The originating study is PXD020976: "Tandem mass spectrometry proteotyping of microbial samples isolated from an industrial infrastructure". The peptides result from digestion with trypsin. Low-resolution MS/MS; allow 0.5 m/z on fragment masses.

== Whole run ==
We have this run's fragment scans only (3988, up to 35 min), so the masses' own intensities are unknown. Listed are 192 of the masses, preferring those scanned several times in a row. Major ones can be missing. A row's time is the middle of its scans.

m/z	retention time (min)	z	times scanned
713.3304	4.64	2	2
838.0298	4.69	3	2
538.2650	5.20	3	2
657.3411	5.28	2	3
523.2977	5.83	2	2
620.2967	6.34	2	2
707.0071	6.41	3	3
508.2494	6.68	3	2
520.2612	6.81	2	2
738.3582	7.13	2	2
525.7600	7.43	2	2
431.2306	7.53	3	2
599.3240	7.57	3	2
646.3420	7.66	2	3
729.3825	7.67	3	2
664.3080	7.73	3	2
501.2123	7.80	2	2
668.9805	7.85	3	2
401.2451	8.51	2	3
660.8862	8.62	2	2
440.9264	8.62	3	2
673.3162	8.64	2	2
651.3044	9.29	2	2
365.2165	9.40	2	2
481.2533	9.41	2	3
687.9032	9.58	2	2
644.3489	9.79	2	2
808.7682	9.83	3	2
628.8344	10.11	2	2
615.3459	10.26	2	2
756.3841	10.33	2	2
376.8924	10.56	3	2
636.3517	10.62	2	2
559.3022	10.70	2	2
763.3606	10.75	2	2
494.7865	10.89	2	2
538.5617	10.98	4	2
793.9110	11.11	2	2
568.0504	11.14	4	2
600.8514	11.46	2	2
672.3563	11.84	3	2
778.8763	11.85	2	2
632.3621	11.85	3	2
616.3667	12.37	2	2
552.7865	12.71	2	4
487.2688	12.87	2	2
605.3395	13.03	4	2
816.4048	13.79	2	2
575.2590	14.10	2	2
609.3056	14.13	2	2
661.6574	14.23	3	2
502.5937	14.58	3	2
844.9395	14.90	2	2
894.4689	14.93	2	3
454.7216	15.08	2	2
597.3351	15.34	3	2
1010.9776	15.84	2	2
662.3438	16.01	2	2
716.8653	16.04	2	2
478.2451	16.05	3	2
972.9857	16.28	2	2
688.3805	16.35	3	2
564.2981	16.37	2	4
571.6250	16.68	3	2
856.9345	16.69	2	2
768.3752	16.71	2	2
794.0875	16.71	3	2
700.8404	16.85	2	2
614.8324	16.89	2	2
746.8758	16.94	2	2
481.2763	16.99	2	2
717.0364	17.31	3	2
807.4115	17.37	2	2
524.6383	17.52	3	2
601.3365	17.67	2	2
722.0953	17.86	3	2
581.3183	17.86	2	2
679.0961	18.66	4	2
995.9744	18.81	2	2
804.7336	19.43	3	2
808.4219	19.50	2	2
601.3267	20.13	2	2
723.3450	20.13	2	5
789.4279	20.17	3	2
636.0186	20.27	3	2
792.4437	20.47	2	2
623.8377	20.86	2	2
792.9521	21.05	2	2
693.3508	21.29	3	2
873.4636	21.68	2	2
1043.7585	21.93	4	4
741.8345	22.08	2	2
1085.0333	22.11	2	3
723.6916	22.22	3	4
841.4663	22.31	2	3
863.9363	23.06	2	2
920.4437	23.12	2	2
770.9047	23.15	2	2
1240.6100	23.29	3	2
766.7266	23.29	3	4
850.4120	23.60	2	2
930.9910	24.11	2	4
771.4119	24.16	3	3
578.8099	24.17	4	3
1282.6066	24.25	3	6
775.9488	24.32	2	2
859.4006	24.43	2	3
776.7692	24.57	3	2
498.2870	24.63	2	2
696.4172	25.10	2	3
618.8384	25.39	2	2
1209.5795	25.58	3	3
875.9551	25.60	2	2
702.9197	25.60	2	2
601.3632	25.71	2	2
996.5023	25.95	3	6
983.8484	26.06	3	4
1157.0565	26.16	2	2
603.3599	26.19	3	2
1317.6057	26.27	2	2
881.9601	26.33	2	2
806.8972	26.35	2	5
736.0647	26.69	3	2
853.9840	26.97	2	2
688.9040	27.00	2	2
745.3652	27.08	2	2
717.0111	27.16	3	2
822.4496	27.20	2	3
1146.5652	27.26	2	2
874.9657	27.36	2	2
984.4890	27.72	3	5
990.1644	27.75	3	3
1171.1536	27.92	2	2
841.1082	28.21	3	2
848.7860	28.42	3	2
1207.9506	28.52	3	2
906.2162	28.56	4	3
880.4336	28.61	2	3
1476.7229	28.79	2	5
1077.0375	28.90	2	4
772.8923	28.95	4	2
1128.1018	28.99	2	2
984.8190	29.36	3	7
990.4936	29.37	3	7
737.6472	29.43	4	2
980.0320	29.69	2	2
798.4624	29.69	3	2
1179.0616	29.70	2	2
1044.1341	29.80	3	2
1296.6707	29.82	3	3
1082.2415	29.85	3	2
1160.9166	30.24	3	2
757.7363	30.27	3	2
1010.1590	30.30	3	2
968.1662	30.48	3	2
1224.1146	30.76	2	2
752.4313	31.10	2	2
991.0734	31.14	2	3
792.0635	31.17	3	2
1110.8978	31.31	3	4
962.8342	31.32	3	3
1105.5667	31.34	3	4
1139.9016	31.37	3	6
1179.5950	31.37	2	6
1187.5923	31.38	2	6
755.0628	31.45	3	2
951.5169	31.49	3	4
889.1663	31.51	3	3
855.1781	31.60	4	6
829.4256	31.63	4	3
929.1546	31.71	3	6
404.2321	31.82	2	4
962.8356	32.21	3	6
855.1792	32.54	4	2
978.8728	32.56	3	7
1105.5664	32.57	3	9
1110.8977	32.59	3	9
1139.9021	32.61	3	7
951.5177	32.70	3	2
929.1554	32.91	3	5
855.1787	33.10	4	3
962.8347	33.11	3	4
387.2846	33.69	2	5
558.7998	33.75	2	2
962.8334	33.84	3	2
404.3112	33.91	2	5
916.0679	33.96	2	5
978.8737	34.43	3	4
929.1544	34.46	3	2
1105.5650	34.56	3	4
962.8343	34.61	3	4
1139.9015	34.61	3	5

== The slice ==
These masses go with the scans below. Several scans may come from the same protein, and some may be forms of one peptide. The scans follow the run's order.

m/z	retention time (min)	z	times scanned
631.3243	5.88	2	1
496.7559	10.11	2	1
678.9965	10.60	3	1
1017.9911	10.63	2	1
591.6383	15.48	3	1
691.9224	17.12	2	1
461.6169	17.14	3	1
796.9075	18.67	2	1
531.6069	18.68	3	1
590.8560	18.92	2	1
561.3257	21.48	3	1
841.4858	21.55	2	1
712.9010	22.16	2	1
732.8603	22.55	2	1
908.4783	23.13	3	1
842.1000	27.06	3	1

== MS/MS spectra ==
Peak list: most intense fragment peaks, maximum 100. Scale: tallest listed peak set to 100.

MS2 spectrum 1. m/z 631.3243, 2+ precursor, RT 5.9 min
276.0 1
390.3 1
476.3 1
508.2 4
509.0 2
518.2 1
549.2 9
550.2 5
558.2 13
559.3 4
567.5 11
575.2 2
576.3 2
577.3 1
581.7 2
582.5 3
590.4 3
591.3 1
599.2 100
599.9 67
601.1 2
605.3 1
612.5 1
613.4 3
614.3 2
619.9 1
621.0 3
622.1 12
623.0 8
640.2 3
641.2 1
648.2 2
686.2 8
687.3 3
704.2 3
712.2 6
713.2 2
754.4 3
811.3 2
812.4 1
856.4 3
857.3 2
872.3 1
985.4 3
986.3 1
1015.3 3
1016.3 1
Match: VM(ox)GM(ox)GPVPASKR (confident)
From: Acetyl-CoA C-acetyltransferase (phaA, A0A2P4RL02, Ralstonia pickettii)
Assignments: y5 = 558.2, y7 +PV = 754.4, y8 +G = 811.3, y10 +GM(ox) = 1015.3, y11^2+ +M(ox) = 581.7, b7 = 704.2, y6-NH3 = 640.2, b7-H2O = 686.2, prec-H2O^2+ = 622.1, y5 isotope = 559.3, y6-NH3 isotope = 641.2, b7-H2O isotope = 687.3, y8 isotope = 812.4, y10 isotope = 1016.3

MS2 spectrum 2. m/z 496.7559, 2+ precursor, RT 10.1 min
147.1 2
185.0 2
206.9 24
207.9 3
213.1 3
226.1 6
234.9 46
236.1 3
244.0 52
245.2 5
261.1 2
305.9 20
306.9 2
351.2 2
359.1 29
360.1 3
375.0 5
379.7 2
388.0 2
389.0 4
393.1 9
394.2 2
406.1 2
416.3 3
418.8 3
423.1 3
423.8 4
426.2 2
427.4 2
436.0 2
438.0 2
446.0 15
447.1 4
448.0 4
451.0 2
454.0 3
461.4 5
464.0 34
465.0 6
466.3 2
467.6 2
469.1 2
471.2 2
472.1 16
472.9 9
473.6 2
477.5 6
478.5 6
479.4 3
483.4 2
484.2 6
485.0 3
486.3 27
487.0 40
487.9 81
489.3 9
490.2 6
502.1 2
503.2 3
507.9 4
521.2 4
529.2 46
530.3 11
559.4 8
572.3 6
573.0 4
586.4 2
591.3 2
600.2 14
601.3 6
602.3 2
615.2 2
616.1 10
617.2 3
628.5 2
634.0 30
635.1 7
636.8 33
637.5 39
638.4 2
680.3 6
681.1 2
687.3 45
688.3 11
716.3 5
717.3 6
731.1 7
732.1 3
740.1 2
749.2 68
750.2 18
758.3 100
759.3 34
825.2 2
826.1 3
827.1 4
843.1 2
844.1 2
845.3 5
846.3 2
Match: AYASAGLDPK (confident)
From: Acetyl-CoA C-acetyltransferase (phaA, A0A2P4RL02, Ralstonia pickettii)
Assignments: y2 +PK = 244.0, y3 +D = 359.1, y4 +L = 472.1, y5 +G = 529.2, y6 +A = 600.2, y7 +S = 687.3, y8 +A = 758.3, b2 +AY = 234.9, b3 +A = 305.9, b4 +S = 393.1, b5 +A = 464.0, b6 +G = 521.2, b7 +L = 634.0, b8 +D = 749.2, y2-H2O = 226.1, b4-H2O = 375.0, b5-H2O = 446.0, b7-H2O = 616.1, a2 = 206.9, prec-H2O^2+ = 487.9, y3 isotope = 360.1, b4 isotope = 394.2, b5-H2O isotope = 447.1, b5 isotope = 465.0, y5 isotope = 530.3, y6 isotope = 601.3, b7-H2O isotope = 617.2, b7 isotope = 635.1, y7 isotope = 688.3, b8 isotope = 750.2, y8 isotope = 759.3

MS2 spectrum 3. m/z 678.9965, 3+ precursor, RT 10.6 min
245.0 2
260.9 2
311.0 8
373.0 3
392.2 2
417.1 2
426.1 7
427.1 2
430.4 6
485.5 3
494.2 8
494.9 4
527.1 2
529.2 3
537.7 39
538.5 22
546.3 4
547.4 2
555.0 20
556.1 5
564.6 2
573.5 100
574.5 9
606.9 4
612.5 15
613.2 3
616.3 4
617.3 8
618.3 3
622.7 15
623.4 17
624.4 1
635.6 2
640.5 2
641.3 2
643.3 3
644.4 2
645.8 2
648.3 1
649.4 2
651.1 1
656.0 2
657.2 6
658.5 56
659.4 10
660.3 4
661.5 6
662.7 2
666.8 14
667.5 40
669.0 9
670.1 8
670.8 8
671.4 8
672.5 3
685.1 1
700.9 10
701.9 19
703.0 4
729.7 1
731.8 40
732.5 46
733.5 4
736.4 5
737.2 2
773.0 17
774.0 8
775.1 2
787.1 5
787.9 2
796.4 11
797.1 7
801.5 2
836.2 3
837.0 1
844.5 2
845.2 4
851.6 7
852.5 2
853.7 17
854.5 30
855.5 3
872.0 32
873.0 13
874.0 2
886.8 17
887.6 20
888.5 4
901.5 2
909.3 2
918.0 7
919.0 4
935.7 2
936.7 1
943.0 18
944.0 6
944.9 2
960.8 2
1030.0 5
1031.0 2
Match: EAQDEFAVASQNKAEAAQK (confident)
From: Acetyl-CoA C-acetyltransferase (phaA, A0A2P4RL02, Ralstonia pickettii)
Assignments: y5 = 546.3, y6 +A = 617.3, y10^2+ = 537.7, y11^2+ +A = 573.5, y12^2+ +V = 622.7, y13^2+ +A = 658.5, y14^2+ +F = 731.8, y15^2+ +E = 796.4, y17^2+ +QD = 918.0, y17^3+ = 612.5, b4-H2O = 426.1, b13-H2O^2+ = 700.9, b17-H2O^2+ = 872.0, b4-H2O isotope = 427.1, y5 isotope = 547.4, y6 isotope = 618.3

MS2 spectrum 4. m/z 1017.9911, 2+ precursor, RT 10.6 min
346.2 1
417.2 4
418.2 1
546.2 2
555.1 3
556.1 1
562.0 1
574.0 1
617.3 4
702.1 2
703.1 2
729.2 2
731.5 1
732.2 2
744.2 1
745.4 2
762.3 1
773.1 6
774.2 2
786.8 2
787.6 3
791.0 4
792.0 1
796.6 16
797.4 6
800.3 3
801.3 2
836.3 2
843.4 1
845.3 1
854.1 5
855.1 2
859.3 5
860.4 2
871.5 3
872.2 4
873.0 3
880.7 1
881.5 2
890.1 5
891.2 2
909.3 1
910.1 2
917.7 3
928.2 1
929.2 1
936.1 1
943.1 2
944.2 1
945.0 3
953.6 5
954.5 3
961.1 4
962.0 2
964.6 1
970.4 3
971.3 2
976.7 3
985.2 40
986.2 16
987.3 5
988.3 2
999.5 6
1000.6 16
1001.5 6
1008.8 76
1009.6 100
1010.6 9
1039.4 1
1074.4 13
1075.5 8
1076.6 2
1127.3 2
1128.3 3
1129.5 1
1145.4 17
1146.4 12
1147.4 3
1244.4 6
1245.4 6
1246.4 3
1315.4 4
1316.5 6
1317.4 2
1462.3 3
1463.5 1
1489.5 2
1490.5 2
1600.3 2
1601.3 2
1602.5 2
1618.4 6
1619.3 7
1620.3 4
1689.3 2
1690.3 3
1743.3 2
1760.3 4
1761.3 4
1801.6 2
Match: EAQDEFAVASQNKAEAAQK (confident)
From: Acetyl-CoA C-acetyltransferase (phaA, A0A2P4RL02, Ralstonia pickettii)
Assignments: y4 = 417.2, y5 +E = 546.2, y8 +NKA = 859.3, y10 +SQ = 1074.4, y11 +A = 1145.4, y12 +V = 1244.4, y13 +A = 1315.4, y15^2+ +EF = 796.6, b7 = 791.0, b8 +V = 890.1, b14 = 1489.5, y9-NH3 = 970.4, y11-NH3 = 1128.3, b5-H2O = 555.1, b6-H2O = 702.1, b7-H2O = 773.1, b8-H2O = 872.2, prec-H2O^2+ = 1008.8, y4 isotope = 418.2, b7 isotope = 792.0, y8 isotope = 860.4, b8 isotope = 891.2, y9-NH3 isotope = 971.3, y10 isotope = 1075.5, y11-NH3 isotope = 1129.5, y11 isotope = 1146.4, b14 isotope = 1490.5

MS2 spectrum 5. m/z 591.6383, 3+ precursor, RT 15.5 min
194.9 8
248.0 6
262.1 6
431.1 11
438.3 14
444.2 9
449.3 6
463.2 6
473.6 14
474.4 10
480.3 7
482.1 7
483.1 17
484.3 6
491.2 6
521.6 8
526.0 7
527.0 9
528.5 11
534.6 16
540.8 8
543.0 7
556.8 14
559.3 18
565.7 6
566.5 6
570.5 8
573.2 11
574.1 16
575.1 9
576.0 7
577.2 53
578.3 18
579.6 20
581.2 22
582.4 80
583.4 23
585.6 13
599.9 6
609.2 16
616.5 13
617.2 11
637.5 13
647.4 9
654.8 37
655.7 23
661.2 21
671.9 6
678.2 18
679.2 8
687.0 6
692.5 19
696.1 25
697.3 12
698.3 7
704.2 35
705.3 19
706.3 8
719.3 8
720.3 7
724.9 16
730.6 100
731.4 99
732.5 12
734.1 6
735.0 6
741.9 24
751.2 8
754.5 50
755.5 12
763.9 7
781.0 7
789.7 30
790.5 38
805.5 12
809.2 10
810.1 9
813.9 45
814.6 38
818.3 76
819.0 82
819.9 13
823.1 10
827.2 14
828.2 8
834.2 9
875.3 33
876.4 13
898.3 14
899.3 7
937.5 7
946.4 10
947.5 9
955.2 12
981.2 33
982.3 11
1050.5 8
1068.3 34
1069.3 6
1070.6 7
Match: HGATLESMAGLKPAFDK (confident)
From: Acetyl-CoA C-acetyltransferase (phaA, A0A2P4RL02, Ralstonia pickettii)
Assignments: y2 +DK = 262.1, y5 +PAF = 577.2, y7 +LK = 818.3, y8 +G = 875.3, y8^2+ = 438.3, y9 +A = 946.4, y9^2+ = 473.6, y11^2+ +SM = 582.4, y13^2+ +LE = 704.2, y14^2+ +T = 754.5, y15^2+ +A = 789.7, b2 +HG = 194.9, b6 = 609.2, b7 +S = 696.1, b8 +M = 827.2, b9 +A = 898.3, b11 +GL = 1068.3, b11^2+ = 534.6, b16^2+ = 813.9, b3-H2O = 248.0, b11-H2O = 1050.5, a6 = 581.2, y12^2+ or b13^2+ = 647.4, b8-H2O or y16-H2O^2+ = 809.2, prec-H2O^3+ = 585.6, y5 isotope = 578.3, b7 isotope = 697.3, b8 isotope = 828.2, y8 isotope = 876.4, b9 isotope = 899.3, b11 isotope = 1069.3

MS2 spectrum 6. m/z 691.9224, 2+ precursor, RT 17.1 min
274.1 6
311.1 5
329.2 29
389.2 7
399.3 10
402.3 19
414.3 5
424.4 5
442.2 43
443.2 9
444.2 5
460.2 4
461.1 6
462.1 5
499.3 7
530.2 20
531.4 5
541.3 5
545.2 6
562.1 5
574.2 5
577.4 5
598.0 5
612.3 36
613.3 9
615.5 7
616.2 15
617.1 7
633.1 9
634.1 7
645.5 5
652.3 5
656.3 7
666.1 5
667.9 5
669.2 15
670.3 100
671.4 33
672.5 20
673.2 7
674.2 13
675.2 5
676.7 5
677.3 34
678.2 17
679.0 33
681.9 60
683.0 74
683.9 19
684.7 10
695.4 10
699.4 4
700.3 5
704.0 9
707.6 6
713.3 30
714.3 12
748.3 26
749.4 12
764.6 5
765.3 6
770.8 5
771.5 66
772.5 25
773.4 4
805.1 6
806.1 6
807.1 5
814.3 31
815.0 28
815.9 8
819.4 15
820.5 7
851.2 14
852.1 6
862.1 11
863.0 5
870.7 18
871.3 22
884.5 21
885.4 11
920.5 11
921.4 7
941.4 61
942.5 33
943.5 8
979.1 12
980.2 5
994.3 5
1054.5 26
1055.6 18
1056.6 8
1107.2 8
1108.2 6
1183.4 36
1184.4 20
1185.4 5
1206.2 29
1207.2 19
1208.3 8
Match: AKELGLTPLATIR (confident)
From: Acetyl-CoA C-acetyltransferase (phaA, A0A2P4RL02, Ralstonia pickettii)
Assignments: y3 +TIR = 389.2, y4 +A = 460.2, y6 +PL = 670.3, y7 +T = 771.5, y8 +L = 884.5, y9 +G = 941.4, y10 +L = 1054.5, y11 +E = 1183.4, b3 +AKE = 329.2, b4 +L = 442.2, b5 +G = 499.3, b6 +L = 612.3, b7 +T = 713.3, y6-H2O = 652.3, b3-H2O = 311.1, b7-H2O = 695.4, prec-H2O^2+ = 683.0, b4 isotope = 443.2, b6 isotope = 613.3, y6 isotope = 671.4, b7 isotope = 714.3, y7 isotope = 772.5, y8 isotope = 885.4, y9 isotope = 942.5, y10 isotope = 1055.6, y11 isotope = 1184.4

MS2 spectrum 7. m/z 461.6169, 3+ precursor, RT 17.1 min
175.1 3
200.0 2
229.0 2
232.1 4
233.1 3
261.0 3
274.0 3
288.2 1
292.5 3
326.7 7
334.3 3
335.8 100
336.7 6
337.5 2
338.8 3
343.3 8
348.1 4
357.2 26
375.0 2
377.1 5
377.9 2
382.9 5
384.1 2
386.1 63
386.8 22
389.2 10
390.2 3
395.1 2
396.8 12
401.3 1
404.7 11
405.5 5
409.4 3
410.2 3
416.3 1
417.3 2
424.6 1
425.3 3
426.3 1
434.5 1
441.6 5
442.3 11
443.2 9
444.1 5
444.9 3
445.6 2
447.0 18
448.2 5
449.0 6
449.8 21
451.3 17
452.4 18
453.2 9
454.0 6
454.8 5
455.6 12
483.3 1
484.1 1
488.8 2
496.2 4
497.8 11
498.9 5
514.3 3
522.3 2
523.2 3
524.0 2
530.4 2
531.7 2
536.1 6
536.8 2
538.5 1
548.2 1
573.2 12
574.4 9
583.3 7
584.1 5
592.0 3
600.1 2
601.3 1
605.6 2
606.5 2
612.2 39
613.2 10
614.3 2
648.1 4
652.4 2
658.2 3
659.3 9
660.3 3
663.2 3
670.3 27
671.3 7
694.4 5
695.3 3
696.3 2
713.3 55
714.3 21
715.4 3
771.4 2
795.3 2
The same neutral mass as scan 6, in a different charge state and at about the same time. The peaks in common include that scan's b6, b7, y3, y6 and y7.
Match: AKELGLTPLATIR (confident)
From: Acetyl-CoA C-acetyltransferase (phaA, A0A2P4RL02, Ralstonia pickettii)
Assignments: y1 +R = 175.1, y3 +TI = 389.2, y5 +LA = 573.2, y6 +P = 670.3, y6^2+ = 335.8, y7 +T = 771.4, y7^2+ = 386.1, b6 = 612.2, b7 +T = 713.3, b7^2+ = 357.2, b10^2+ +PLA = 497.8, b8-H2O^2+ = 396.8, prec-H2O^3+ = 455.6, y3 isotope = 390.2, b6 isotope = 613.2, y6 isotope = 671.3, b7 isotope = 714.3

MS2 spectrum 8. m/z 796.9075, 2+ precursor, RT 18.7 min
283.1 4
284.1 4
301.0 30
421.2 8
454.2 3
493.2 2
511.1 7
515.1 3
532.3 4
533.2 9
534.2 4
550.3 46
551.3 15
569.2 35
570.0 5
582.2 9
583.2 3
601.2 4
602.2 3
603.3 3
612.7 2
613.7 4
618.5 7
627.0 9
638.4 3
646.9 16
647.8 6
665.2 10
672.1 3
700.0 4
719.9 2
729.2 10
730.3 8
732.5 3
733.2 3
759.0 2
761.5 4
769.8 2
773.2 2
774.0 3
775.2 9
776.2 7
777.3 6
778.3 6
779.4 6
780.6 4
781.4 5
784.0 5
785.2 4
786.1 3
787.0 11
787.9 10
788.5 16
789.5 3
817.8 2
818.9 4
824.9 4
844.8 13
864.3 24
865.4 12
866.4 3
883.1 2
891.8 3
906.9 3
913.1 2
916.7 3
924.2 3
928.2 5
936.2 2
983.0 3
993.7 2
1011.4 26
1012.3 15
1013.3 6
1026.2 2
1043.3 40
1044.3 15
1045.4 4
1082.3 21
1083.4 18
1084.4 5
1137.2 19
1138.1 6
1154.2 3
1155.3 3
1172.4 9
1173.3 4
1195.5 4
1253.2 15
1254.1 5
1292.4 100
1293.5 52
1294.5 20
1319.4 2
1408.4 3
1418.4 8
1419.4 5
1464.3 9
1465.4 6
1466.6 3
Match: KGDPIAFAQDEFVR (confident)
From: Acetyl-CoA C-acetyltransferase (phaA, A0A2P4RL02, Ralstonia pickettii)
Assignments: y3 +FVR = 421.2, y4 +E = 550.3, y5 +D = 665.2, y7 +AQ = 864.3, y8 +F = 1011.4, y9 +A = 1082.3, y10 +I = 1195.5, y11 +P = 1292.4, y11^2+ = 646.9, b3 +KGD = 301.0, b5 +PI = 511.1, b6 +A = 582.2, b7 +F = 729.2, b10 +AQD = 1043.3, b11 +E = 1172.4, b12 +F = 1319.4, b13 +V = 1418.4, y4-H2O = 532.3, y6-H2O = 775.2, b3-H2O = 283.1, b5-H2O = 493.2, y4 isotope = 551.3, b6 isotope = 583.2, y7 isotope = 865.4, y8 isotope = 1012.3, b10 isotope = 1044.3, y9 isotope = 1083.4, b11 isotope = 1173.3, y11 isotope = 1293.5, b13 isotope = 1419.4

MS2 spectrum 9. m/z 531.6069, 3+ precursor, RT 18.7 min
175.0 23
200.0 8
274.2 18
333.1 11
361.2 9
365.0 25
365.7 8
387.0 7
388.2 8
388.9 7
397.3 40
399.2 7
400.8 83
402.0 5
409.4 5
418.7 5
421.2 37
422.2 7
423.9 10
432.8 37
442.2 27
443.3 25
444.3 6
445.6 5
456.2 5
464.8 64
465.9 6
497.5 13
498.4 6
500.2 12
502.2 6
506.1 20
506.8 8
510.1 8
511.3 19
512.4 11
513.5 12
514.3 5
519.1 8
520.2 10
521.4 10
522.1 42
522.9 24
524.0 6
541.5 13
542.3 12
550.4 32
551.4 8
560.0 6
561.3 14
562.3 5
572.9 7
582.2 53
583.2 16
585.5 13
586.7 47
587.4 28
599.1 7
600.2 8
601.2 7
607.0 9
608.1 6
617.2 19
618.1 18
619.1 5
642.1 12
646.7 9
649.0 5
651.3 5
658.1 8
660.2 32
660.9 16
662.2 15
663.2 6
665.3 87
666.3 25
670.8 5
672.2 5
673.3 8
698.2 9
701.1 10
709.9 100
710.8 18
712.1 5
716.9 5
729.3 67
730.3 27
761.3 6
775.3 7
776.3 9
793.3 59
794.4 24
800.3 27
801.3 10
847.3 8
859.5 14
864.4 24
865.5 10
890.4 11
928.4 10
The same neutral mass as scan 8, in a different charge state and at about the same time. Recurring here: scan 8's b5, b6, b7, y3, y4, y5 and y7.
Match: KGDPIAFAQDEFVR (confident)
From: Acetyl-CoA C-acetyltransferase (phaA, A0A2P4RL02, Ralstonia pickettii)
Assignments: y1 +R = 175.0, y2 +V = 274.2, y3 +F = 421.2, y4 +E = 550.4, y5 +D = 665.3, y5^2+ = 333.1, y6 +Q = 793.3, y6^2+ = 397.3, y7 +A = 864.4, y7^2+ = 432.8, y8^2+ +F = 506.1, b5 = 511.3, b6 +A = 582.2, b7 +F = 729.3, b8 +A = 800.3, b8^2+ = 400.8, b9 +Q = 928.4, b9^2+ = 464.8, b10^2+ +D = 522.1, b11^2+ +E = 586.7, b12^2+ +F = 660.2, b13^2+ +V = 709.9, y6-H2O = 775.3, y6-NH3 = 776.3, y3 isotope = 422.2, y4 isotope = 551.4, b6 isotope = 583.2, y5 isotope = 666.3, b7 isotope = 730.3, y6 isotope = 794.4, b8 isotope = 801.3, y7 isotope = 865.5

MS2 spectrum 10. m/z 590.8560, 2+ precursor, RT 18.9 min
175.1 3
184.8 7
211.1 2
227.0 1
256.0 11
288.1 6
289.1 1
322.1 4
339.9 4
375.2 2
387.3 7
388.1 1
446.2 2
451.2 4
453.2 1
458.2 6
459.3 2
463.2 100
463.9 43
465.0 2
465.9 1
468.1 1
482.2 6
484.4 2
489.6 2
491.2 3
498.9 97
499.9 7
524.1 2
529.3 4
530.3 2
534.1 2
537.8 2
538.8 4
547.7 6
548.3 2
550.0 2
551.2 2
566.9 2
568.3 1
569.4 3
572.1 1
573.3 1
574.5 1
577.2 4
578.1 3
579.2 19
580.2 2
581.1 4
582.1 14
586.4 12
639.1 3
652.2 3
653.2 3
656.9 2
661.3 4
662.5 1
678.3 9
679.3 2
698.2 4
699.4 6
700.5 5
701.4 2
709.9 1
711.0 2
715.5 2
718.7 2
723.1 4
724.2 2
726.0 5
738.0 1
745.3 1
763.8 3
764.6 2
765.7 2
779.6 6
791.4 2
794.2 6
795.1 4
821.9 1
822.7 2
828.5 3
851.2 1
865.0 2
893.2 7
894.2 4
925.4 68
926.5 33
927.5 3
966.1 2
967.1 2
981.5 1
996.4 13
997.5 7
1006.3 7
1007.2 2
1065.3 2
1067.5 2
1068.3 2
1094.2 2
Match: IAAPELGAAVIR (confident)
From: Acetyl-CoA C-acetyltransferase (phaA, A0A2P4RL02, Ralstonia pickettii)
Assignments: y1 +R = 175.1, y2 +I = 288.1, y3 +V = 387.3, y4 +A = 458.2, y5 +A = 529.3, y6 +G = 586.4, y7 +L = 699.4, y8 +E = 828.5, y9 +P = 925.4, y9^2+ = 463.2, y10 +A = 996.4, y10^2+ = 498.9, b3 +IAA = 256.0, b5 +PE = 482.2, b7 +LG = 652.2, b11 = 1006.3, b6-H2O = 577.2, y3 isotope = 388.1, y4 isotope = 459.3, y9 isotope = 926.5, y10 isotope = 997.5, b11 isotope = 1007.2

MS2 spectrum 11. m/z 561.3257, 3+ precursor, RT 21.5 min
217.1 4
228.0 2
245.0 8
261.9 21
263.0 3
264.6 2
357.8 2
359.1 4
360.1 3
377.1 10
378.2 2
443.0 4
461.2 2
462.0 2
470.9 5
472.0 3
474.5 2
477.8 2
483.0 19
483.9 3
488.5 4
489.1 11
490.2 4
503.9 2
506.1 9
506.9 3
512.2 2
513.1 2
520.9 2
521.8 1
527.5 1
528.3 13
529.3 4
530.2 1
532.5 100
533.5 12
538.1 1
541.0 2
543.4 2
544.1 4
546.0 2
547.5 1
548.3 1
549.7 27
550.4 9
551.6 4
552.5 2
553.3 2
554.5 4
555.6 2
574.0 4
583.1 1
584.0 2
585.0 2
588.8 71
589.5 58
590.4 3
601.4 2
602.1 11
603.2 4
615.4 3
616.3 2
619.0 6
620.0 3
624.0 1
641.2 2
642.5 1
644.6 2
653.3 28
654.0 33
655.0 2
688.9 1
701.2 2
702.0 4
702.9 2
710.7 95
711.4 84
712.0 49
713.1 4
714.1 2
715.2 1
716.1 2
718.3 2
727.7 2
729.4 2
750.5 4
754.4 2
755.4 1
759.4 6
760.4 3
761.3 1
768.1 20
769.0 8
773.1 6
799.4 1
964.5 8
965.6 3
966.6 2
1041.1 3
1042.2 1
Match: FNDEIVPILIPQRK (confident)
From: Acetyl-CoA C-acetyltransferase (phaA, A0A2P4RL02, Ralstonia pickettii)
Assignments: y4 = 528.3, y5 +I = 641.2, y6 +L = 754.4, y8 +PI = 964.5, y8^2+ = 483.0, y9^2+ +V = 532.5, y10^2+ +I = 588.8, y11^2+ +E = 653.3, y12^2+ +D = 710.7, y13^2+ +N = 768.1, b2 +FN = 261.9, b3 +D = 377.1, b4 +E = 506.1, b5 +I = 619.0, b3-H2O = 359.1, b4-NH3 = 489.1, b5-NH3 = 602.1, b6-NH3 = 701.2, b3 isotope = 378.2, b4-NH3 isotope = 490.2, b4 isotope = 506.9, y4 isotope = 529.3, b5-NH3 isotope = 603.2, b5 isotope = 620.0, y6 isotope = 755.4, y8 isotope = 965.6

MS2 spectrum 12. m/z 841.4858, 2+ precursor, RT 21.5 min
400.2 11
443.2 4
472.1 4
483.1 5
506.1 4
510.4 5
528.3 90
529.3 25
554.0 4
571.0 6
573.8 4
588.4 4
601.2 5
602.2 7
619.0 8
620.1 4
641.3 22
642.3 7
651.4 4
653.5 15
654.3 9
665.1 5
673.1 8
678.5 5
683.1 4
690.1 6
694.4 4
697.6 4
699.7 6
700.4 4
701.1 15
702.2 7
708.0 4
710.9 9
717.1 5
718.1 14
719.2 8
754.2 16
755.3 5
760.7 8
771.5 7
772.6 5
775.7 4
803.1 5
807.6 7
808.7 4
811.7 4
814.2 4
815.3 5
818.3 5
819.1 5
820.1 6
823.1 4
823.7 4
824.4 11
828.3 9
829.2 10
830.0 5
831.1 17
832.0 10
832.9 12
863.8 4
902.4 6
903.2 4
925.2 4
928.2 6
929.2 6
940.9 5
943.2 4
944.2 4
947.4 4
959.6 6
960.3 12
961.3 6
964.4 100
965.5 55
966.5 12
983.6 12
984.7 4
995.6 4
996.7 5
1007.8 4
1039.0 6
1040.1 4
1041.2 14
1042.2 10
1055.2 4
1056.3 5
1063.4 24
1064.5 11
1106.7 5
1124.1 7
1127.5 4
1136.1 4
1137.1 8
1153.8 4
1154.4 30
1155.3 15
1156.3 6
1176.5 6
Same neutral mass as scan 11, at another charge and at about the same time. Shared peaks include that scan's b5, y4, y5, y6, y8, y11^2+ and y12^2+.
Match: FNDEIVPILIPQRK (confident)
From: Acetyl-CoA C-acetyltransferase (phaA, A0A2P4RL02, Ralstonia pickettii)
Assignments: y4 = 528.3, y5 +I = 641.3, y6 +L = 754.2, y8 +PI = 964.4, y9 +V = 1063.4, y10 +I = 1176.5, y11^2+ +E = 653.5, y12^2+ +D = 710.9, b5 = 619.0, b6 +V = 718.1, b7 +P = 815.3, b8 +I = 928.2, b9 +L = 1041.2, b10 +I = 1154.4, b6-NH3 = 701.1, a6 = 690.1, y4 isotope = 529.3, b5 isotope = 620.1, y5 isotope = 642.3, b6-NH3 isotope = 702.2, b6 isotope = 719.2, y6 isotope = 755.3, y8 isotope = 965.5, b9 isotope = 1042.2, y9 isotope = 1064.5, b10 isotope = 1155.3

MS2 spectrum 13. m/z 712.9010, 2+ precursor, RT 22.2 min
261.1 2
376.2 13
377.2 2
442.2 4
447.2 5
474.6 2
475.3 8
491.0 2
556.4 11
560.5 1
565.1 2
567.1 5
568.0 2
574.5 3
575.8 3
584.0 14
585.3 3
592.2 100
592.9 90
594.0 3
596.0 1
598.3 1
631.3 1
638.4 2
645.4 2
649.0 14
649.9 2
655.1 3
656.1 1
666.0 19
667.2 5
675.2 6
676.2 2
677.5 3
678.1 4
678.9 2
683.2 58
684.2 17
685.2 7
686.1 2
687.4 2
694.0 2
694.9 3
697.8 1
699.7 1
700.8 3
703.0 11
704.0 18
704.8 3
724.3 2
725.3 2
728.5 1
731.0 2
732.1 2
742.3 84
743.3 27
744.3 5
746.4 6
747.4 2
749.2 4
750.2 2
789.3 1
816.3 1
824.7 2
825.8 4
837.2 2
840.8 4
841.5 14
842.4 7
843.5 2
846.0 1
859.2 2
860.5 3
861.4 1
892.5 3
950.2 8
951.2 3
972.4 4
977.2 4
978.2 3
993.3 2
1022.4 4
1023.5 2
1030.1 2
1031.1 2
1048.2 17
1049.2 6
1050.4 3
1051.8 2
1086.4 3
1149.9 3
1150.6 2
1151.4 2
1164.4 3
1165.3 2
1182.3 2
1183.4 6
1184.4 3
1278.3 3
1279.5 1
Match: AGLPNMVPGLTINK (confident)
From: Acetyl-CoA C-acetyltransferase (phaA, A0A2P4RL02, Ralstonia pickettii)
Assignments: y2 +NK = 261.1, y4 +TI = 475.3, y7 +PGL = 742.3, y8 +V = 841.5, y9 +M = 972.4, y10 +N = 1086.4, y11 +P = 1183.4, y11^2+ = 592.2, y12^2+ +L = 649.0, b6 = 584.0, b7 +V = 683.2, b10 +PGL = 950.2, b12 +TI = 1164.4, b6-NH3 = 567.1, prec-H2O^2+ = 704.0, b6-NH3 isotope = 568.0, b7 isotope = 684.2, y7 isotope = 743.3, y8 isotope = 842.4, b10 isotope = 951.2, b12 isotope = 1165.3, y11 isotope = 1184.4

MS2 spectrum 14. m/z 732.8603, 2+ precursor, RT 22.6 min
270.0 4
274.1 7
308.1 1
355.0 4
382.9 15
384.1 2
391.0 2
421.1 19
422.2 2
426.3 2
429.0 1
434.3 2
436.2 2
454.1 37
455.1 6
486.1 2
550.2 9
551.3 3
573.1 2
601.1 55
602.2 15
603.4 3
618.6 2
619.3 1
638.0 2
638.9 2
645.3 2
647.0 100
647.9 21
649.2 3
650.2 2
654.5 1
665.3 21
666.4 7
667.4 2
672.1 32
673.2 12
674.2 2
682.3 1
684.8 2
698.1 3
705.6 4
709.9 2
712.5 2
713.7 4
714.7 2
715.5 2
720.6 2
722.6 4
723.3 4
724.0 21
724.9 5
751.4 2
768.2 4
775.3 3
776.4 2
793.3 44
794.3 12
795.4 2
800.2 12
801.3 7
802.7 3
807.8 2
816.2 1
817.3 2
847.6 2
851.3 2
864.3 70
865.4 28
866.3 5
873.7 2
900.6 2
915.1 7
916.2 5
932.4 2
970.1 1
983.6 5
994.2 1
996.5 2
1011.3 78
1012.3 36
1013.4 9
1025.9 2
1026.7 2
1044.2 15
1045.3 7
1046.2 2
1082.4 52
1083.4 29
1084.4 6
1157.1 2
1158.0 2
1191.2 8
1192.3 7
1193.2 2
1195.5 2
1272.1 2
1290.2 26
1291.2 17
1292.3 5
Compared with scan 9, this peptide measures about 128.09 Da lighter. The peaks in common include scan 9's y2, y3, y4, y5, y6 and y7. Shifted by that mass: scan 9's b5 to 382.9 (b4 here), b6 to 454.1 (b5 here), b7 to 601.1 (b6 here), b8 to 672.1 (b7 here), b9 to 800.2 (b8 here).
Match: GDPIAFAQDEFVR (confident)
From: Acetyl-CoA C-acetyltransferase (phaA, A0A2P4RL02, Ralstonia pickettii)
Assignments: y2 +VR = 274.1, y3 +F = 421.1, y4 +E = 550.2, y5 +D = 665.3, y6 +Q = 793.3, y7 +A = 864.3, y8 +F = 1011.3, y9 +A = 1082.4, y11^2+ +PI = 647.0, b3 +GDP = 270.0, b4 +I = 382.9, b5 +A = 454.1, b6 +F = 601.1, b7 +A = 672.1, b8 +Q = 800.2, b9 +D = 915.1, b10 +E = 1044.2, b11 +F = 1191.2, y6-H2O = 775.3, b5-H2O = 436.2, a4 = 355.0, b4 isotope = 384.1, y3 isotope = 422.2, b5 isotope = 455.1, y4 isotope = 551.3, b6 isotope = 602.2, y5 isotope = 666.4, b7 isotope = 673.2, y6 isotope = 794.3, b8 isotope = 801.3, y7 isotope = 865.4, y8 isotope = 1012.3, b10 isotope = 1045.3, y9 isotope = 1083.4, b11 isotope = 1192.3

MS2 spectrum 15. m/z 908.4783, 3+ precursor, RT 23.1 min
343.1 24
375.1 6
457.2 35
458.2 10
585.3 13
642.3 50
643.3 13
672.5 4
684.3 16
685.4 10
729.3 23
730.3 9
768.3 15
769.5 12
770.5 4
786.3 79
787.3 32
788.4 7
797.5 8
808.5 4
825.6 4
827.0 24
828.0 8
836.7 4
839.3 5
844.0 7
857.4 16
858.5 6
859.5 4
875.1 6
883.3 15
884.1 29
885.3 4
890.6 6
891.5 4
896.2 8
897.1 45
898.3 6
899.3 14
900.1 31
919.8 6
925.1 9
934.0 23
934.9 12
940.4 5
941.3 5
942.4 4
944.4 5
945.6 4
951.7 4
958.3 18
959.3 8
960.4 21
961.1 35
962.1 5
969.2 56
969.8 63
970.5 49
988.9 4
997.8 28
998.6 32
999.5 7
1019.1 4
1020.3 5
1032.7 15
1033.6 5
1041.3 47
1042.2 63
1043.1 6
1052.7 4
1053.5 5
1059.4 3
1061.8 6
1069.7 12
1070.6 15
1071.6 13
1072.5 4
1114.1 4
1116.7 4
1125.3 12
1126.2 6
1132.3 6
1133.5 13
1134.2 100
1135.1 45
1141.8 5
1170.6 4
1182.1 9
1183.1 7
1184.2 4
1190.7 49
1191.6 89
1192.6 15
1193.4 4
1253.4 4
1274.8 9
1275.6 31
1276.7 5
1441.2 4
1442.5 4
Match: AKVAPDQVSEVIMGQVLTAGSGQNPAR (probable)
From: Acetyl-CoA C-acetyltransferase (phaA, A0A2P4RL02, Ralstonia pickettii)
Assignments: y3 +PAR = 343.1, y4 +N = 457.2, y5 +Q = 585.3, y6 +G = 642.3, y7 +S = 729.3, y8 +G = 786.3, y9 +A = 857.4, y12 +VLT = 1170.6, b16^2+ = 827.0, b17^2+ +L = 883.3, b18^2+ +T = 934.0, b19^2+ +A = 969.8, b21^2+ +GS = 1041.3, b22^2+ +G = 1070.6, b23^2+ +Q = 1134.2, b26^2+ +NPA = 1275.6, y10-H2O = 940.4, y11-H2O = 1053.5, b18-H2O^2+ = 925.1, b21-H2O^2+ = 1032.7, b24-H2O^2+ = 1182.1, y8-H2O or b15-H2O^2+ = 768.3, y10 or y19^2+ = 958.3, y4 isotope = 458.2, y6 isotope = 643.3, y7 isotope = 730.3, y8 isotope = 787.3, y9 isotope = 858.5

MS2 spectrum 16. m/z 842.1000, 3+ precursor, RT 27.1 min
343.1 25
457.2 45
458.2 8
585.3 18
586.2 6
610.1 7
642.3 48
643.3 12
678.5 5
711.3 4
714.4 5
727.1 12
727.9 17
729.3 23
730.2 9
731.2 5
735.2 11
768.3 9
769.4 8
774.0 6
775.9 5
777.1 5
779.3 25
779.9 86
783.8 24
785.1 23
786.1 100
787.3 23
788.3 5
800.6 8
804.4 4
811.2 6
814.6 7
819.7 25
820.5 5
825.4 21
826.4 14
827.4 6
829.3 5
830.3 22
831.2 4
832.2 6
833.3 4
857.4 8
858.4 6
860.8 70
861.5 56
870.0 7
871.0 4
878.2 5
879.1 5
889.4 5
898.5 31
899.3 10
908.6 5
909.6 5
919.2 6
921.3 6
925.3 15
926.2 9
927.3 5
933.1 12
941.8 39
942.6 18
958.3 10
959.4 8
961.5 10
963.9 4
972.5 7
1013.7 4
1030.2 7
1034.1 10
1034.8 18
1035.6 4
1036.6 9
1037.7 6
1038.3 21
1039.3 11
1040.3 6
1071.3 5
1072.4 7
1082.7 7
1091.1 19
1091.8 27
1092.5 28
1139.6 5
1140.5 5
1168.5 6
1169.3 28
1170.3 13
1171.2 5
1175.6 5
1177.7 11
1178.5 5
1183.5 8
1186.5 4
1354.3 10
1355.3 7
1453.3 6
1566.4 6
Compared with scan 15, the neutral mass is about 199.13 Da lighter. Recurring here: scan 15's y3, y4, y5, y6, y7, y8 and y9. Shifted by that mass, divided by the ion's charge: that scan's b16^2+ to 727.1 (b14^2+ here), b17^2+ to 783.8 (b15^2+ here), b19^2+ to 870.0 (b17^2+ here), b21^2+ to 941.8 (b19^2+ here), b23^2+ to 1034.8 (b21^2+ here).
Match: VAPDQVSEVIMGQVLTAGSGQNPAR (confident)
From: Acetyl-CoA C-acetyltransferase (phaA, A0A2P4RL02, Ralstonia pickettii)
Assignments: y3 +PAR = 343.1, y4 +N = 457.2, y5 +Q = 585.3, y6 +G = 642.3, y7 +S = 729.3, y8 +G = 786.1, y9 +A = 857.4, y10 +T = 958.3, y16^2+ = 800.6, y23^2+ = 1177.7, b6 = 610.1, b9 +SEV = 925.3, b10 +I = 1038.3, b14^2+ = 727.1, b15^2+ +L = 783.8, b17^2+ +TA = 870.0, b18^2+ +G = 898.5, b19^2+ +S = 941.8, b21^2+ +GQ = 1034.8, b22^2+ +N = 1091.8, b24^2+ +PA = 1175.6, y7-H2O = 711.3, y8-H2O = 768.3, b16-H2O^2+ = 825.4, b17-H2O^2+ = 860.8, b19-H2O^2+ = 933.1, b20-H2O^2+ = 961.5, y4 isotope = 458.2, y5 isotope = 586.2, y6 isotope = 643.3, y7 isotope = 730.2, y8 isotope = 787.3, b9 isotope = 926.2, b10 isotope = 1039.3

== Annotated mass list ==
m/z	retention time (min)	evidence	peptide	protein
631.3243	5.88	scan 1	VM(ox)GM(ox)GPVPASKR	phaA
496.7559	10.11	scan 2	AYASAGLDPK	phaA
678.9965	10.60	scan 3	EAQDEFAVASQNKAEAAQK	phaA
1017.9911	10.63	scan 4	EAQDEFAVASQNKAEAAQK	phaA
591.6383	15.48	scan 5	HGATLESMAGLKPAFDK	phaA
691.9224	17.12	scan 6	AKELGLTPLATIR	phaA
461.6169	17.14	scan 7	AKELGLTPLATIR	phaA
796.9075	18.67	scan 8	KGDPIAFAQDEFVR	phaA
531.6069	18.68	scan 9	KGDPIAFAQDEFVR	phaA
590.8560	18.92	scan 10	IAAPELGAAVIR	phaA
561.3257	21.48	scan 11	FNDEIVPILIPQRK	phaA
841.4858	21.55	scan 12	FNDEIVPILIPQRK	phaA
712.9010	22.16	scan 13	AGLPNMVPGLTINK	phaA
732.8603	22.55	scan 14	GDPIAFAQDEFVR	phaA
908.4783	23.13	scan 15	AKVAPDQVSEVIMGQVLTAGSGQNPAR	phaA
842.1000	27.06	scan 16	VAPDQVSEVIMGQVLTAGSGQNPAR	phaA

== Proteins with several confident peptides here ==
- Scans 1, 2, 3, 4, 5, 6, 7, 8, 9, 10, 11, 12, 13, 14, 15 and 16: 12 peptides of Acetyl-CoA C-acetyltransferase (phaA, A0A2P4RL02, Ralstonia pickettii). These scans cover residues 24-35, 41-67, 73-86, 173-191, 195-238 and 265-299 of its 393 residues.